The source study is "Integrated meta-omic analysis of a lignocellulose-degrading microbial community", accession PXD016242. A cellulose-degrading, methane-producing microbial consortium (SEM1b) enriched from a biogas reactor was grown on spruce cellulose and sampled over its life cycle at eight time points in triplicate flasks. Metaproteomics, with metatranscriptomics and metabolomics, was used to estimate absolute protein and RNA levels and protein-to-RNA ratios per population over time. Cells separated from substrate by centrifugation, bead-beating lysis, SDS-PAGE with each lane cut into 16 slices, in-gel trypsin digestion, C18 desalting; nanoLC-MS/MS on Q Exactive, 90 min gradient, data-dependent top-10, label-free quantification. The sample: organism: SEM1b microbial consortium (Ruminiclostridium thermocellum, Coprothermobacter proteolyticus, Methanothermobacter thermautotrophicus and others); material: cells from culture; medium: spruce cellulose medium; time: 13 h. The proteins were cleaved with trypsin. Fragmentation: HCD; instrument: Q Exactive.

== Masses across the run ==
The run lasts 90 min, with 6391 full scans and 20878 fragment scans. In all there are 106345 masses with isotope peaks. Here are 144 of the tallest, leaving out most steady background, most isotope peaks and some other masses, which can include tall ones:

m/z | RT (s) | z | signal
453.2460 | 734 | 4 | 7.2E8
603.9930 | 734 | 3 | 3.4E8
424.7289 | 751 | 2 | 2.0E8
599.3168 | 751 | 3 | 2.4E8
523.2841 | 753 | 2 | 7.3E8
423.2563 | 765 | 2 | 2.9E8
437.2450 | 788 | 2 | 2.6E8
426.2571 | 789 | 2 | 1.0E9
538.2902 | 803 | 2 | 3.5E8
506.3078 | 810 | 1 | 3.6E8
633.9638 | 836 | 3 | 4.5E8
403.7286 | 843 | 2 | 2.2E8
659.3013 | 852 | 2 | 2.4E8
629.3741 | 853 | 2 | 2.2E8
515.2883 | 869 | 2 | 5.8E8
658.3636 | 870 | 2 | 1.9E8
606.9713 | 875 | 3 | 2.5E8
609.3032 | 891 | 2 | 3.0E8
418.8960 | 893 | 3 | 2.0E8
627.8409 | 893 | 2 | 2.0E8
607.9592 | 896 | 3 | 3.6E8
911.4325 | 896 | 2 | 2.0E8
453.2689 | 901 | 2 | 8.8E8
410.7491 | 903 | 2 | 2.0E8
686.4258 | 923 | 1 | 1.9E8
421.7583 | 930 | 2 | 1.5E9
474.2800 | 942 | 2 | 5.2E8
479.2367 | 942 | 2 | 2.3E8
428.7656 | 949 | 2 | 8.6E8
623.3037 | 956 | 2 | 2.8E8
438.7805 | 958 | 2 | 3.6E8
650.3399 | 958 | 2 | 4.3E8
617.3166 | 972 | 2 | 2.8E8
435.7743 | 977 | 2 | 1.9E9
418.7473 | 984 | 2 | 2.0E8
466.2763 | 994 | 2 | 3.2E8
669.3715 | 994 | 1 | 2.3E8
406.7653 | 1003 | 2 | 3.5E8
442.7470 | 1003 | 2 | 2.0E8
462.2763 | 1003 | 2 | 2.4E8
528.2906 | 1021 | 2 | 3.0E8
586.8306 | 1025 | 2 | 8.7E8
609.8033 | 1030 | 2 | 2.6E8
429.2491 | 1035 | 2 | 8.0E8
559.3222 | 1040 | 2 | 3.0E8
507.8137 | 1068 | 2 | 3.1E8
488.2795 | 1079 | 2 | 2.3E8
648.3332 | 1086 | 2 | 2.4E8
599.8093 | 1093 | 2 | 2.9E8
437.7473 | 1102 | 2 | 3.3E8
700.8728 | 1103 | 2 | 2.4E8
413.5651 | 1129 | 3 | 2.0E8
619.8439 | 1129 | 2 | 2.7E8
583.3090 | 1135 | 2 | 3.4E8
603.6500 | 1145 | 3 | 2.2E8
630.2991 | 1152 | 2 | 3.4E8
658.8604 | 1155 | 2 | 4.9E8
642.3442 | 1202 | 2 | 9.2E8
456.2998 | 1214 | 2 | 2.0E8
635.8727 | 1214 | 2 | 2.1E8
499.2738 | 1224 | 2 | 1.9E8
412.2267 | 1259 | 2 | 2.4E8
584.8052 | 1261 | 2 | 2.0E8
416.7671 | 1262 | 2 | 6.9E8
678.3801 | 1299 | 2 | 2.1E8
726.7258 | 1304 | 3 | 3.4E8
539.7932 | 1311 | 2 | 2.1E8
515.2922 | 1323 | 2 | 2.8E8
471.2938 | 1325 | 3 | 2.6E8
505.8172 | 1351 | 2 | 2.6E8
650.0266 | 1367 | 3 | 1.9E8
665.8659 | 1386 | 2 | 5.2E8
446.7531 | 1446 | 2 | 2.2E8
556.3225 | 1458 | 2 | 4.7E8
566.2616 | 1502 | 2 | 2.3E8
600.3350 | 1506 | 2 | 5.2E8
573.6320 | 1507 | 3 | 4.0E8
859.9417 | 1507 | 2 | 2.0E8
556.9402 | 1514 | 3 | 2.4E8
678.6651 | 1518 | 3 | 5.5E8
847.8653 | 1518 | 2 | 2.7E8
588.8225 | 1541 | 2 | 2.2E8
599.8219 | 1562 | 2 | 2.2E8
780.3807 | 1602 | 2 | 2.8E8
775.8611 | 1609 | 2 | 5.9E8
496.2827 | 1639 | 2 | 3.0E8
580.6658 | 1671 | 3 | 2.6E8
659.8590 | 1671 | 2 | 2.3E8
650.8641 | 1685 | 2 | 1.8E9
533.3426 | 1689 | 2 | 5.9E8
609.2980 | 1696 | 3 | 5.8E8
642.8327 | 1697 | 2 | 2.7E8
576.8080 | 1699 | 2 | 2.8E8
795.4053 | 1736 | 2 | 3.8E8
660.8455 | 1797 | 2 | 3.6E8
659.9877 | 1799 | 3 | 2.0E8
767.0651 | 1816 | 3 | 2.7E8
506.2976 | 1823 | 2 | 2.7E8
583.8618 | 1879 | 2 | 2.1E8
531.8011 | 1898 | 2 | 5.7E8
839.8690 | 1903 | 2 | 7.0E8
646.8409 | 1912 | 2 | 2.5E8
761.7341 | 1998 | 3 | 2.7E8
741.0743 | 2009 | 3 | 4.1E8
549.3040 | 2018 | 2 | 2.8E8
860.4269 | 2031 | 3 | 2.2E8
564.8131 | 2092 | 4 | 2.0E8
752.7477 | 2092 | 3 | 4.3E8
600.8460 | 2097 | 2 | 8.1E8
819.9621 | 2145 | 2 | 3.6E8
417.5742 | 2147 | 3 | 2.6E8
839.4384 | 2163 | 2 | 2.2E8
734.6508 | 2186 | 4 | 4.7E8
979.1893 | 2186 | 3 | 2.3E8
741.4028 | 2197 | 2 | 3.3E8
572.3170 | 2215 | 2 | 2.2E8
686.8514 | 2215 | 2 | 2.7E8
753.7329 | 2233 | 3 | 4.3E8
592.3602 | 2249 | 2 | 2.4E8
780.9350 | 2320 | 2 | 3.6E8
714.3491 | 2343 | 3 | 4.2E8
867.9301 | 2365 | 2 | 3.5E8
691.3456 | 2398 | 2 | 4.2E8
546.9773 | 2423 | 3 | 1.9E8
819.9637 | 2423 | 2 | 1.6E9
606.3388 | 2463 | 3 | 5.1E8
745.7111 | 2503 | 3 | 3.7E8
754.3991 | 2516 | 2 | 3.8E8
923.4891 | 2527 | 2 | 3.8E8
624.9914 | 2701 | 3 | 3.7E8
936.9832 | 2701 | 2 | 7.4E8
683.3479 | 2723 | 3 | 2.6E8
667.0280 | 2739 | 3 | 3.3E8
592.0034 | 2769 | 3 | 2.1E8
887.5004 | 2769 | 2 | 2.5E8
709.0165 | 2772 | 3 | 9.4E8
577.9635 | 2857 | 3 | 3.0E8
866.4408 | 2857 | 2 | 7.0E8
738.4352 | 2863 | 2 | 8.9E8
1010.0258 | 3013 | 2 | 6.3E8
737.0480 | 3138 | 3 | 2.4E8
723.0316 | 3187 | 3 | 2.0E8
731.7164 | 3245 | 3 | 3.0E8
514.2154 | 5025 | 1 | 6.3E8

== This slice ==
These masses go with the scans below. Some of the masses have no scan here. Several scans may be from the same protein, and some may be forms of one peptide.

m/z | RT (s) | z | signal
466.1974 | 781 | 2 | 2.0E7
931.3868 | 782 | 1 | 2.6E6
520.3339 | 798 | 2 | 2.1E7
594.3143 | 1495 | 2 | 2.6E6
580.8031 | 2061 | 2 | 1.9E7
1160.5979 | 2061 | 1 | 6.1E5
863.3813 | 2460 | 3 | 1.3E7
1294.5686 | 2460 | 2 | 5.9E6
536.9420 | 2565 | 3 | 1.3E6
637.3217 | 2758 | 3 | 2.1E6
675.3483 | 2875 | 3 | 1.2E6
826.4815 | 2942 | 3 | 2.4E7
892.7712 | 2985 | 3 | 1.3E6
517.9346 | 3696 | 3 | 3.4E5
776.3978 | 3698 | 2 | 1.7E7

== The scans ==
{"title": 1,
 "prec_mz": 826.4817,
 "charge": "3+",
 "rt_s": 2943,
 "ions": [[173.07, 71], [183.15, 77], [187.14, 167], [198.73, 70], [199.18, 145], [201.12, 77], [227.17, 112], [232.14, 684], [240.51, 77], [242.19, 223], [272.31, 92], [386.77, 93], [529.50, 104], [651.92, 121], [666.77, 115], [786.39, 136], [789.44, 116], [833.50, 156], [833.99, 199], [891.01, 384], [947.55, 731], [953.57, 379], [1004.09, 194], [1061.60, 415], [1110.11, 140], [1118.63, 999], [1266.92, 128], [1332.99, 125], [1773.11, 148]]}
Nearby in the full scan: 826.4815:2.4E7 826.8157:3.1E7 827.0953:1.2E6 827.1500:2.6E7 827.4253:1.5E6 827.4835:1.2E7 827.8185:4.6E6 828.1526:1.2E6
Peptide call: no confident match

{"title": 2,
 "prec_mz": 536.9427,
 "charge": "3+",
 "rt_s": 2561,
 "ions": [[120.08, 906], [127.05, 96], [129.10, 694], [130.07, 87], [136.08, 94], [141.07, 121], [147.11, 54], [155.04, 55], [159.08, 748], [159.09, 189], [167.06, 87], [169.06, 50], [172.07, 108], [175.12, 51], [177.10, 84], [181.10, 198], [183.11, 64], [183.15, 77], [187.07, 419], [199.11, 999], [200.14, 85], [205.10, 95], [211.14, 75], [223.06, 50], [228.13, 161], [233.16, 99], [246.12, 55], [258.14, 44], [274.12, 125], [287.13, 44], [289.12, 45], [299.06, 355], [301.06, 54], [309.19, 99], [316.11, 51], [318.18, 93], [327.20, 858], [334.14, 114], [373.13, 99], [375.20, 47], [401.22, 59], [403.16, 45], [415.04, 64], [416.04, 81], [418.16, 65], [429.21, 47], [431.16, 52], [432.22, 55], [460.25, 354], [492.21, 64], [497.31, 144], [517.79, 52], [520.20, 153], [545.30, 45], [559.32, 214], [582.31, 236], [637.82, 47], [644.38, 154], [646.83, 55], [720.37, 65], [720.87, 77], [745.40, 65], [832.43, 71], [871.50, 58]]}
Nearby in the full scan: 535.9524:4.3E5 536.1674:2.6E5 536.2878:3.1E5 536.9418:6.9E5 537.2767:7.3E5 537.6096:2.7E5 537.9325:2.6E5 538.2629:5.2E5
Peptide call: DAEGFINLFGLPM(+57.02)K
Match probability: 0.70
Could also be: none of these, probability 0.30
Protein: Argininosuccinate synthase (argG, A3DBU1, Acetivibrio thermocellus), if the peptide is right
Labelled peaks: 120.08: imm F | 159.08: a2 | 129.10: y1-H2O | 187.07: b2 | 520.20: b5 | 334.14: int EGF | 373.13: b4 | 318.18: int GFI | 492.21: a5 | 432.22: y3 | 147.11: y1 | 316.11: b3 | 169.06: b2-H2O | 375.20: y6 2+

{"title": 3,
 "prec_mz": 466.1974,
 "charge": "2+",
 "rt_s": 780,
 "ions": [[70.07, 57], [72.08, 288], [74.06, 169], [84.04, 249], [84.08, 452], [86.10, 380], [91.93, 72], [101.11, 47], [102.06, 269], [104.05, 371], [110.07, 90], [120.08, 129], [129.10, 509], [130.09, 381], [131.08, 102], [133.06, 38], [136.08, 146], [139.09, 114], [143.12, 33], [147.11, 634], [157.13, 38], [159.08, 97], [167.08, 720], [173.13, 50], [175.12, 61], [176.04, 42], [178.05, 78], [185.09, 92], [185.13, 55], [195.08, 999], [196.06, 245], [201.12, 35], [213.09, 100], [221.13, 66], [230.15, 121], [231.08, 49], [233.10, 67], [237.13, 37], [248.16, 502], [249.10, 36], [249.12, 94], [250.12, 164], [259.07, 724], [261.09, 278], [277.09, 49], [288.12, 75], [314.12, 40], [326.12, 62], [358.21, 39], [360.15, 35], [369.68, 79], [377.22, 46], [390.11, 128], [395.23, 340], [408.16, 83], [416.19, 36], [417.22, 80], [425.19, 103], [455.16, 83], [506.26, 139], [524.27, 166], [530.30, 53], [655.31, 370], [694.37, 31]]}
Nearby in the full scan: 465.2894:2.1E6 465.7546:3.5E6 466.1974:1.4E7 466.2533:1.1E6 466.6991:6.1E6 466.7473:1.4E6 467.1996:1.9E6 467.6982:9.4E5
Peptide call: EM(+15.99)MEFTK
Match probability: 0.99
Could also be: none in contention
Protein: Flagellin (SAMN05660923_00219, A0A1H2QU08, Tepidimicrobium xylanilyticum)
Labelled peaks: 259.07: b2-H2O | 147.11: y1 | 129.10: y1-H2O | 248.16: y2 | 84.08: imm K-NH3 | 130.09: y1-NH3 | 104.05: imm M | 655.31: y5 | 395.23: y3 | 102.06: a1 | 84.04: imm E-H2O | 74.06: imm T | 524.27: y4 | 506.26: y4-H2O | 120.08: imm F | 390.11: b3-H2O | 230.15: y2-H2O | 213.09: b2-CH4SO | 408.16: int MEF | 277.09: b2 | 101.11: imm K | 377.22: y3-H2O

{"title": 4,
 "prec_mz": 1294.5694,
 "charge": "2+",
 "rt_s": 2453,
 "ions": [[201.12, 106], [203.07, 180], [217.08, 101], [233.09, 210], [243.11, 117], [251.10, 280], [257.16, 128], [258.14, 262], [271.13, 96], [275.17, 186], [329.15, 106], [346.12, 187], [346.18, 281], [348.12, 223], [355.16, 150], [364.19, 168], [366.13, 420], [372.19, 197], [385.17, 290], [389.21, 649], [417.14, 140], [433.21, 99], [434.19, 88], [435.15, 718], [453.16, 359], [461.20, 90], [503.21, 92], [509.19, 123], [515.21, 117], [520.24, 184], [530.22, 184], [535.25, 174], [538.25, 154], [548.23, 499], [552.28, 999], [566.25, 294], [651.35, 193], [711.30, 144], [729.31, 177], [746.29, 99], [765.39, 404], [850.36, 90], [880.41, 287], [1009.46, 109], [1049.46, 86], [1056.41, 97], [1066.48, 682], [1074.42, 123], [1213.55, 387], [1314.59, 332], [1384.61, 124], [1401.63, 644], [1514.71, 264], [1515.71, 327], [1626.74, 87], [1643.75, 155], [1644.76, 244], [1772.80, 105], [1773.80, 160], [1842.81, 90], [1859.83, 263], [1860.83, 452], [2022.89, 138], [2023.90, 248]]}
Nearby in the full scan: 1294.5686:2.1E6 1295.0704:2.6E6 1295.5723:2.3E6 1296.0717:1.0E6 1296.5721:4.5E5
Peptide call: SDYSLYSEELSTFGEDNVYNQK
Match probability: 0.99
Could also be: none in contention
Protein: Argininosuccinate synthase (argG, A3DBU1, Acetivibrio thermocellus)
Labelled peaks: 552.28: y4 | 435.15: b4-H2O | 1066.48: y9 | 389.21: y3 | 1401.63: y12 | 548.23: b5-H2O | 1860.83: y16 iso1 | 366.13: b3 | 765.39: y6 | 1213.55: y10 | 453.16: b4 | 1314.59: y11 | 1515.71: y13 iso1 | 566.25: b5 | 880.41: y7 | 346.18: int YSL-H2O | 251.10: int YS | 1514.71: y13 | 1859.83: y16 | 258.14: y2-NH3 | 2023.90: y17 iso1 | 1644.76: y14 iso1 | 348.12: b3-H2O | 233.09: int YS-H2O | 372.19: y3-NH3 | 651.35: y5 | 346.12: int SEE | 275.17: y2 | 203.07: b2 | 729.31: b6 | 535.25: y4-NH3 | 364.19: int YSL | 1773.80: y15 iso1 | 1643.75: y14 | 538.25: a5 | 711.30: b6-H2O | 2022.89: y17 | 257.16: y2-H2O | 1384.61: y12-NH3 | 1074.42: b9 | 509.19: int YSEE | 243.11: int NQ | 1009.46: y8 | 201.12: int SL | 329.15: int DNV | 1772.80: y15 | 217.08: int SE | 1056.41: b9-H2O | 1842.81: y16-NH3 | 1049.46: y9-NH3

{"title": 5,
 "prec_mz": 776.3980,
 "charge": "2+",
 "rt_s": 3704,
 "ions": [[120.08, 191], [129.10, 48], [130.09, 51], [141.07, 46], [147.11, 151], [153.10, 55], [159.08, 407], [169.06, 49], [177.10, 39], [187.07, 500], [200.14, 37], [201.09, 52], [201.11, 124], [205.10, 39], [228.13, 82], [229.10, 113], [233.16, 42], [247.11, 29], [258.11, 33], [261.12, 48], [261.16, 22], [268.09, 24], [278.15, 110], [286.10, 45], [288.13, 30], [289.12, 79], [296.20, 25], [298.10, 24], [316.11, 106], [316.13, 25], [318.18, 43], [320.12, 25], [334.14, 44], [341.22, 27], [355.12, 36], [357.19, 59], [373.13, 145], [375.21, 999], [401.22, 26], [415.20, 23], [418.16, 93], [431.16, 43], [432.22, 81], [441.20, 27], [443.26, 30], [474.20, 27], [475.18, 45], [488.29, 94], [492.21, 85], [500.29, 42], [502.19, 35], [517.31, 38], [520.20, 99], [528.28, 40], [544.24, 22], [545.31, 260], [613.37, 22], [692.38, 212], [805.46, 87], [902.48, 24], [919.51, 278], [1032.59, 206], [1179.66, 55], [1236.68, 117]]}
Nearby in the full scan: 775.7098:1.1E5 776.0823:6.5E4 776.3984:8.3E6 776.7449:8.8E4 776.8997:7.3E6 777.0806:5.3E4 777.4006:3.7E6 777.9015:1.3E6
Peptide call: DAEGFINLFGLPMK
Match probability: 0.99
Could also be: none in contention
Protein: Argininosuccinate synthase (argG, A3DBU1, Acetivibrio thermocellus)
Labelled peaks: 375.21: y3 | 187.07: b2 | 159.08: a2 | 919.51: y8 | 545.31: y5 | 692.38: y6 | 1032.59: y9 | 120.08: imm F | 147.11: y1 | 373.13: b4 | 201.11: int PM-CO | 1236.68: y11 | 229.10: int PM | 278.15: y2 | 316.11: b3 | 520.20: b5 | 488.29: y4 | 805.46: y7 | 492.21: a5 | 228.13: int IN | 432.22: int GFIN | 357.19: y3-H2O | 1179.66: y10 | 201.09: int AE | 130.09: y1-NH3 | 169.06: b2-H2O | 129.10: y1-H2O | 261.12: y2-NH3 | 334.14: int EGF | 318.18: int GFI | 233.16: int FI-CO | 528.28: y5-NH3 | 177.10: int GF-CO | 205.10: int GF | 200.14: int IN-CO | 355.12: b4-H2O | 502.19: b5-H2O | 258.11: int AEG | 341.22: int INL | 316.13: int EGF-H2O | 298.10: b3-H2O | 902.48: y8-NH3 | 261.16: int FI

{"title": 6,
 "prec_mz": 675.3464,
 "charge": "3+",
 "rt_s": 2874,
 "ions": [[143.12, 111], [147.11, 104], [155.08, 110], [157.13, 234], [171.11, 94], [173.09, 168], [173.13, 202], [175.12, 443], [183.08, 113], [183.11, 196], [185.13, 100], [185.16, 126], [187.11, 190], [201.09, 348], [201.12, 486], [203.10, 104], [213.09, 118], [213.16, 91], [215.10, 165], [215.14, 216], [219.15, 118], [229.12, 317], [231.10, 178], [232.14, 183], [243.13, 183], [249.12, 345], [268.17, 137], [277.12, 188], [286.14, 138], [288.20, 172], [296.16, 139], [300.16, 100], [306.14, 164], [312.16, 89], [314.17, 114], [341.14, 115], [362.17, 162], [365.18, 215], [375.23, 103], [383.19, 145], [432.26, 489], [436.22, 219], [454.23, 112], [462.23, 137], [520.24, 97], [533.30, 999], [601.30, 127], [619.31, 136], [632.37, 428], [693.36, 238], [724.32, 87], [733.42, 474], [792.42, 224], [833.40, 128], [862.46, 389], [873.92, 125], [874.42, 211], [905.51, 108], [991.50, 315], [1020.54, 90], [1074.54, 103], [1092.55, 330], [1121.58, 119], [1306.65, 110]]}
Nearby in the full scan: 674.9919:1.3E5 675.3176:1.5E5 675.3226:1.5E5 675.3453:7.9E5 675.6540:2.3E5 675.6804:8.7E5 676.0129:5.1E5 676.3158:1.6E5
Peptide call: EAISAFVDVTQ(+0.98)ETVTGTVR
Match probability: 0.99
Could also be: none in contention
Protein: Argininosuccinate synthase (argG, A3DBU1, Acetivibrio thermocellus)
Labelled peaks: 533.30: y5 | 432.26: y4 | 201.12: int IS | 733.42: y7 | 175.12: y1 | 632.37: y6 | 862.46: y8 | 201.09: b2 | 1092.55: y10 | 991.50: y9 | 157.13: int AI-CO | 173.13: int IS-CO | 183.11: int IS-H2O | 187.11: int VD-CO | 231.10: int TQ(+0.98) | 173.09: a2 | 215.10: int VD | 306.14: int SAF | 362.17: int FVD | 383.19: b4-H2O | 296.16: b3-H2O | 619.31: b6 | 833.40: b8 | 601.30: b6-H2O | 213.09: int TQ(+0.98)-H2O | 314.17: b3 | 183.08: b2-H2O | 454.23: b5-H2O | 1306.65: y12 | 203.10: int TQ(+0.98)-CO | 375.23: y3 | 1074.54: y10-H2O | 185.13: int AI

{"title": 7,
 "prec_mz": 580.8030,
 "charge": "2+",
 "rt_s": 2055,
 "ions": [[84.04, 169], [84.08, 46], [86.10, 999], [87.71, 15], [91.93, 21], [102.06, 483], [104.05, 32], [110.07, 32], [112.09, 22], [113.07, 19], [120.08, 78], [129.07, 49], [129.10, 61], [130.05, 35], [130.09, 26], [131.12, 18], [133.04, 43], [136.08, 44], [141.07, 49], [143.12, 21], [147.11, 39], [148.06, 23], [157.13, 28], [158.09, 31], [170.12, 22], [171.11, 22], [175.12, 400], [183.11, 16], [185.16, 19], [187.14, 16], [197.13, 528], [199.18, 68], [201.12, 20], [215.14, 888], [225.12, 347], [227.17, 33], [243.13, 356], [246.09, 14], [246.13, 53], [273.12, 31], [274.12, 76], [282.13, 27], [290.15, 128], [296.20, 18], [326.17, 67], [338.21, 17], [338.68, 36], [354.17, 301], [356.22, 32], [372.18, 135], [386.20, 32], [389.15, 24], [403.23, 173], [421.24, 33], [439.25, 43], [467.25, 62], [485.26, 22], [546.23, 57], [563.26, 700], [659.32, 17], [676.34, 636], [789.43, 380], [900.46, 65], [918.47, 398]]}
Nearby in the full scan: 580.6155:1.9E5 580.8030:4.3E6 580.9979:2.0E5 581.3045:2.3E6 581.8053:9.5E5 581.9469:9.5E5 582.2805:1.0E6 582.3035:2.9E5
Peptide call: ELELLC(+57.02)LDR
Match probability: 0.99
Could also be: none in contention
Protein: Argininosuccinate synthase (argG, A3DBU1, Acetivibrio thermocellus)
Labelled peaks: 86.10: imm L/I | 215.14: a2 | 563.26: y4 | 676.34: y5 | 102.06: a1 | 175.12: y1 | 918.47: y7 | 789.43: y6 | 243.13: b2 | 225.12: b2-H2O | 354.17: b3-H2O | 403.23: y3 | 84.04: imm E-H2O | 372.18: b3 | 290.15: y2 | 274.12: int LC(+57.02) | 199.18: int LL-CO | 900.46: y7-H2O | 467.25: b4-H2O | 546.23: y4-NH3 | 246.13: int LC(+57.02)-CO | 133.04: imm C(cam) | 338.68: y5 2+ | 227.17: int LL | 386.20: y3-NH3 | 356.22: int LEL | 158.09: y1-NH3 | 273.12: y2-NH3 | 282.13: y4 2+ | 389.15: int C(+57.02)LD | 485.26: b4 | 112.09: imm R-NH3 | 338.21: int LEL-H2O | 659.32: y5-NH3

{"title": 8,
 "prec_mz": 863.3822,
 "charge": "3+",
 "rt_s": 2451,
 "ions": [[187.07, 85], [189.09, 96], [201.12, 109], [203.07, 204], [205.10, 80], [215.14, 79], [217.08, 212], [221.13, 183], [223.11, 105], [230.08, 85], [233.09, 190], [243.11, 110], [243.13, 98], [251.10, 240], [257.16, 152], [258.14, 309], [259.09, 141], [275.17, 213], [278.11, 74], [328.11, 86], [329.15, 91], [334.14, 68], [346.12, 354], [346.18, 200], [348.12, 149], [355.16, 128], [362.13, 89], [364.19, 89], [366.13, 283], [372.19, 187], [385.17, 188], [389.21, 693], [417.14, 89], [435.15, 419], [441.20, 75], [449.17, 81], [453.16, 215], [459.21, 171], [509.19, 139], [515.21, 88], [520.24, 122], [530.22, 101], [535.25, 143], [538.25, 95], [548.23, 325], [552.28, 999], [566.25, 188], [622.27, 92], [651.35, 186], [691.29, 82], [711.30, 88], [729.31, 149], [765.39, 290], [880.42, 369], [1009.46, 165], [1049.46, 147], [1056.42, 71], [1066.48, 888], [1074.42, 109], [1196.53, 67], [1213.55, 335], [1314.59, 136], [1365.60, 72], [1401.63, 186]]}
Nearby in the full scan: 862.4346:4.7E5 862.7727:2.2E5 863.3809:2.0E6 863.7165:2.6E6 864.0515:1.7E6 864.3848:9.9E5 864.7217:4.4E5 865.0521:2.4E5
Same neutral mass as scan 4, at another charge and at about the same time. The peaks in common include scan 4's y5, y6, y7, y8, y9, y10, y11 and y12.
Peptide call: SDYSLYSEELSTFGEDNVYNQK
Match probability: 0.99
Could also be: none in contention
Protein: Argininosuccinate synthase (argG, A3DBU1, Acetivibrio thermocellus)
Labelled peaks: 552.28: y4 | 1066.48: y9 | 389.21: y3 | 435.15: b4-H2O | 880.42: y7 | 346.12: int SEE | 1213.55: y10 | 548.23: b5-H2O | 258.14: y2-NH3 | 765.39: y6 | 366.13: b3 | 251.10: int YS | 453.16: b4 | 275.17: y2 | 217.08: int SE | 203.07: b2 | 346.18: int YSL-H2O | 233.09: int YS-H2O | 566.25: b5 | 372.19: y3-NH3 | 651.35: y5 | 1401.63: y12 | 459.21: int SEEL | 1009.46: y8 | 257.16: y2-H2O | 729.31: b6 | 348.12: b3-H2O | 1049.46: y9-NH3 | 535.25: y4-NH3 | 259.09: int EE | 509.19: int YSEE | 1314.59: y11 | 243.11: int NQ | 201.12: int SL | 1074.42: b9 | 223.11: int YS-CO | 243.13: int EL | 189.09: int ST | 538.25: a5 | 329.15: int DNV | 364.19: int YSL | 711.30: b6-H2O | 328.11: int SEE-H2O | 187.07: int GE | 230.08: int DN | 449.17: int FGED | 205.10: int FG | 215.14: int EL-CO | 278.11: int YN | 1056.42: b9-H2O | 334.14: int FGE | 1196.53: y10-NH3

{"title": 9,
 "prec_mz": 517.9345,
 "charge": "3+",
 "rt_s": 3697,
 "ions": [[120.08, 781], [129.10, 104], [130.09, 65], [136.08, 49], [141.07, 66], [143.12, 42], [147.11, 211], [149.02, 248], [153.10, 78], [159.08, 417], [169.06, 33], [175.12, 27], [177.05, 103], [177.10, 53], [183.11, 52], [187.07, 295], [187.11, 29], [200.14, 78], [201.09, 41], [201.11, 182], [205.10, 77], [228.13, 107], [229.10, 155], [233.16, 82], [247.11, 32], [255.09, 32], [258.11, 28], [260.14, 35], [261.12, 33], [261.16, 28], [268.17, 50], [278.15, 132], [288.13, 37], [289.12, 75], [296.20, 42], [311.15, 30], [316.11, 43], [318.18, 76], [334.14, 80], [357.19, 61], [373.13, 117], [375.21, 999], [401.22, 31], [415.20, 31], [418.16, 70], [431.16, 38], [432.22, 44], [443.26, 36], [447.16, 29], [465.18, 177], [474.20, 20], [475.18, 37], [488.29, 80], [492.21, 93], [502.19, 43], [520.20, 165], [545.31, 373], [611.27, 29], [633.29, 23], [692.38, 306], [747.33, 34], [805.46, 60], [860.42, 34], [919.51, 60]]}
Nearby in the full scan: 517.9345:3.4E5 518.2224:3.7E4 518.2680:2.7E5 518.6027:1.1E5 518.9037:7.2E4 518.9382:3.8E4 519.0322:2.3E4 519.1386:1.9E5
Same neutral mass as scan 5, in a different charge state and at about the same time. The peaks in common include scan 5's y1, y2, y3, y4, y5, y6, y7 and y8.
Peptide call: DAEGFINLFGLPMK
Match probability: 0.99
Could also be: none in contention
Protein: Argininosuccinate synthase (argG, A3DBU1, Acetivibrio thermocellus)
Labelled peaks: 375.21: y3 | 120.08: imm F | 159.08: a2 | 545.31: y5 | 692.38: y6 | 187.07: b2 | 147.11: y1 | 201.11: int PM-CO | 520.20: b5 | 229.10: int PM | 278.15: y2 | 373.13: b4 | 228.13: int IN | 129.10: y1-H2O | 492.21: a5 | 233.16: int FI-CO | 334.14: int EGF | 488.29: y4 | 200.14: int IN-CO | 205.10: int GF | 318.18: int GFI | 130.09: y1-NH3 | 357.19: y3-H2O | 919.51: y8 | 805.46: y7 | 177.10: int GF-CO | 268.17: int GLP | 432.22: int GFIN | 502.19: b5-H2O | 316.11: b3 | 201.09: int AE | 260.14: y2-H2O | 747.33: b7 | 860.42: b8 | 169.06: b2-H2O | 261.12: y2-NH3 | 261.16: int FI | 258.11: int AEG | 633.29: b6

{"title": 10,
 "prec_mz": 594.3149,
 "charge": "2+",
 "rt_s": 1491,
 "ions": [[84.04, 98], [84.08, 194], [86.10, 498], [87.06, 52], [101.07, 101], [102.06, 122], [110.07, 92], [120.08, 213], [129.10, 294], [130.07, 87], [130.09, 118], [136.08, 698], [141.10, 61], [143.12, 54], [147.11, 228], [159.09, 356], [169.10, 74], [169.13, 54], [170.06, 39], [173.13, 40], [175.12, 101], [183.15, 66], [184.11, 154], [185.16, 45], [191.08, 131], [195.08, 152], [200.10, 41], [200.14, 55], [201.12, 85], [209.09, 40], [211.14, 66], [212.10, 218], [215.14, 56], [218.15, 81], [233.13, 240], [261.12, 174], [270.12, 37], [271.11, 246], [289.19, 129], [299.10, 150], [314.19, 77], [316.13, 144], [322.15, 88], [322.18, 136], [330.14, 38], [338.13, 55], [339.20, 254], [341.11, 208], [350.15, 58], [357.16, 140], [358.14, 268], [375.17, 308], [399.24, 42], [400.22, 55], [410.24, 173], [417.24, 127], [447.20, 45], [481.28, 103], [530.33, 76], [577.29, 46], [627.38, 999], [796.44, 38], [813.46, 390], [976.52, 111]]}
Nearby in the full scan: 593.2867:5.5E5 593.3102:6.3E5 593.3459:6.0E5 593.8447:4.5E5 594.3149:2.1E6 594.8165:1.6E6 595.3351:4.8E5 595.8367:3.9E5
Peptide call: NPYWPLQAAK
Match probability: 0.99
Could also be: none in contention
Protein: NADPH2 dehydrogenase (SAMN05660923_02390, A0A1H3C1Y6, Tepidimicrobium xylanilyticum)
Labelled peaks: 627.38: y6 | 136.08: imm Y | 86.10: imm L/I | 813.46: y7 | 159.09: imm W | 375.17: b3 | 129.10: y1-H2O | 358.14: b3-NH3 | 339.20: int PLQ | 233.13: int PY-CO | 147.11: y1 | 212.10: b2 | 84.08: imm K-NH3 | 261.12: int PY | 410.24: int PLQA | 184.11: a2 | 195.08: b2-NH3 | 357.16: b3-H2O | 289.19: y3 | 417.24: y4 | 130.09: y1-NH3 | 976.52: y8 | 481.28: int PLQAA | 101.07: imm Q | 84.04: imm Q-NH3 | 322.15: int YW-CO | 201.12: y2-NH3 | 218.15: y2 | 314.19: y6 2+ | 530.33: y5 | 211.14: int PL | 183.15: int PL-CO | 350.15: int YW | 400.22: y4-NH3 | 200.14: y2-H2O | 87.06: a1 | 447.20: int PYW | 399.24: y4-H2O | 200.10: int QA | 796.44: y7-NH3

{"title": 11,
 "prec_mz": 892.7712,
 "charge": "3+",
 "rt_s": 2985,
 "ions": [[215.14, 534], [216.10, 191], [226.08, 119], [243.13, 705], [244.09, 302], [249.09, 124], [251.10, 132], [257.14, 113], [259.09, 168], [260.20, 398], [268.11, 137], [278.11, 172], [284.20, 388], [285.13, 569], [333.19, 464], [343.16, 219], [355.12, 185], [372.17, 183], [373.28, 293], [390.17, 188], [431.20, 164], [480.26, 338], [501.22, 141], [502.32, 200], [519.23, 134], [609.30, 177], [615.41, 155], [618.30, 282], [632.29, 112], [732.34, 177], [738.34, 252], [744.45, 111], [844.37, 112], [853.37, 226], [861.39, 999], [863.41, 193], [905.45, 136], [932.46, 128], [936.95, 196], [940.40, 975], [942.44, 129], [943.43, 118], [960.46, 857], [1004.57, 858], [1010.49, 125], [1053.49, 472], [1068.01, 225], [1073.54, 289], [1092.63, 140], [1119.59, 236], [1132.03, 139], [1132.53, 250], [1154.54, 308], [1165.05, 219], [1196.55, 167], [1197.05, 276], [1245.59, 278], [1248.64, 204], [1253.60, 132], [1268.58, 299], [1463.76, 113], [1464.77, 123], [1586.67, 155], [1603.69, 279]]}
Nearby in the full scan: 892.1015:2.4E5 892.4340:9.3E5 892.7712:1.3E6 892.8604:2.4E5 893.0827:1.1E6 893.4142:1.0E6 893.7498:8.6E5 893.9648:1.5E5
Peptide call: no reliable match
Seems to contain ions of: GILEENFFDM(+15.99)SKEDPYELELLK (3+), giving 260.20: y2 | 284.20: b3 | 373.28: y3 | 502.32: y4 | 615.41: y5 | 744.45: y6 | 1004.57: y8 | 1119.59: y9 | 1248.64: y10 | 1463.76: y12

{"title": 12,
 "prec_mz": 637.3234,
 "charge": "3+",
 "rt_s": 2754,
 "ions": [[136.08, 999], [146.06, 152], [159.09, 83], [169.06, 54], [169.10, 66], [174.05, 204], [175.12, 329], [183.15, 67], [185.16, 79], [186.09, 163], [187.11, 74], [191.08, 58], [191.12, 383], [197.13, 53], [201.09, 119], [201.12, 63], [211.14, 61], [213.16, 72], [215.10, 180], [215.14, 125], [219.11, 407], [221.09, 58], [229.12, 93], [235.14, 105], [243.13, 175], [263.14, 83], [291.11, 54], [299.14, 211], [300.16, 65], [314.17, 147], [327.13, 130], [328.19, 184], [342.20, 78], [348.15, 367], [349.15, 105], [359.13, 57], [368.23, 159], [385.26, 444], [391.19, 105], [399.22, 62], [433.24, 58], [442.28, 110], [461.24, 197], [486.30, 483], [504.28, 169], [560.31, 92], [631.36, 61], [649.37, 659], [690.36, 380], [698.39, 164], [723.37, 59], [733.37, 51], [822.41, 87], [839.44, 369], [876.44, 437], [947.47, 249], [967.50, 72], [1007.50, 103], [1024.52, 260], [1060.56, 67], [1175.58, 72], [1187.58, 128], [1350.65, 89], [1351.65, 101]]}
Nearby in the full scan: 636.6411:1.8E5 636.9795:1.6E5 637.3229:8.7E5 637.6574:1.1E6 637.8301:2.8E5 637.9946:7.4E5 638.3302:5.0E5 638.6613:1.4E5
Peptide call: FAELVYYGQW(+3.99)YTPLR
Match probability: 0.90
Could also be: none in contention
Protein: Argininosuccinate synthase (argG, A3DBU1, Acetivibrio thermocellus)
Labelled peaks: 136.08: imm Y | 649.37: y5 | 486.30: y4 | 385.26: y3 | 219.11: b2 | 191.12: a2 | 839.44: y6 | 348.15: b3 | 175.12: y1 | 1024.52: y8 | 299.14: int YY-CO | 461.24: b4 | 243.13: int EL | 186.09: int GQ | 368.23: y3-NH3 | 314.17: int AEL | 327.13: int YY | 1187.58: y9 | 215.14: int EL-CO | 201.09: int AE | 349.15: int YGQ | 235.14: y4-NH3 2+ | 1007.50: y8-NH3 | 1351.65: y10 iso1 | 560.31: b5 | 1350.65: y10 | 822.41: y6-NH3 | 159.09: imm W | 263.14: int VY | 185.16: int LV-CO | 342.20: int ELV | 213.16: int LV | 967.50: y7 | 183.15: int PL-CO | 211.14: int PL | 631.36: y5-H2O | 723.37: b6 | 433.24: a4 | 221.09: int YG

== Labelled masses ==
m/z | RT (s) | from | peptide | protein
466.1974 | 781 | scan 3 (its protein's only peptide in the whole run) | EM(+15.99)MEFTK | Flagellin (A0A1H2QU08) (rests on one peptide)
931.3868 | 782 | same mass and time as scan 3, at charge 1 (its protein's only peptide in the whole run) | EM(+15.99)MEFTK | Flagellin (A0A1H2QU08) (rests on one peptide)
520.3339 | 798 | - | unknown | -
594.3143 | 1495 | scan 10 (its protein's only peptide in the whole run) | NPYWPLQAAK | NADPH2 dehydrogenase (A0A1H3C1Y6) (rests on one peptide)
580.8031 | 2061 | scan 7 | ELELLC(+57.02)LDR | argG
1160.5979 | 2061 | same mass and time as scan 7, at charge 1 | ELELLC(+57.02)LDR | argG
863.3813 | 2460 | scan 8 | SDYSLYSEELSTFGEDNVYNQK | argG
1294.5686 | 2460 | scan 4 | SDYSLYSEELSTFGEDNVYNQK | argG
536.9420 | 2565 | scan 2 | DAEGFINLFGLPM(+57.02)K (uncertain) | argG, if the peptide is right
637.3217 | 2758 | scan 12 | FAELVYYGQW(+3.99)YTPLR | argG
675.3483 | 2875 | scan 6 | EAISAFVDVTQ(+0.98)ETVTGTVR | argG
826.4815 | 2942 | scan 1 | unknown | -
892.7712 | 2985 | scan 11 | unknown | -
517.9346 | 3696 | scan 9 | DAEGFINLFGLPMK | argG
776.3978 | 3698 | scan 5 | DAEGFINLFGLPMK | argG

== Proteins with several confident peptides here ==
- Scans 4, 5, 6, 7, 8, 9 and 12: 5 peptides of Argininosuccinate synthase (argG, A3DBU1, Acetivibrio thermocellus). These scans cover residues 289-297, 310-343 and 358-393 of its 405 residues. Scan 2 may belong here too.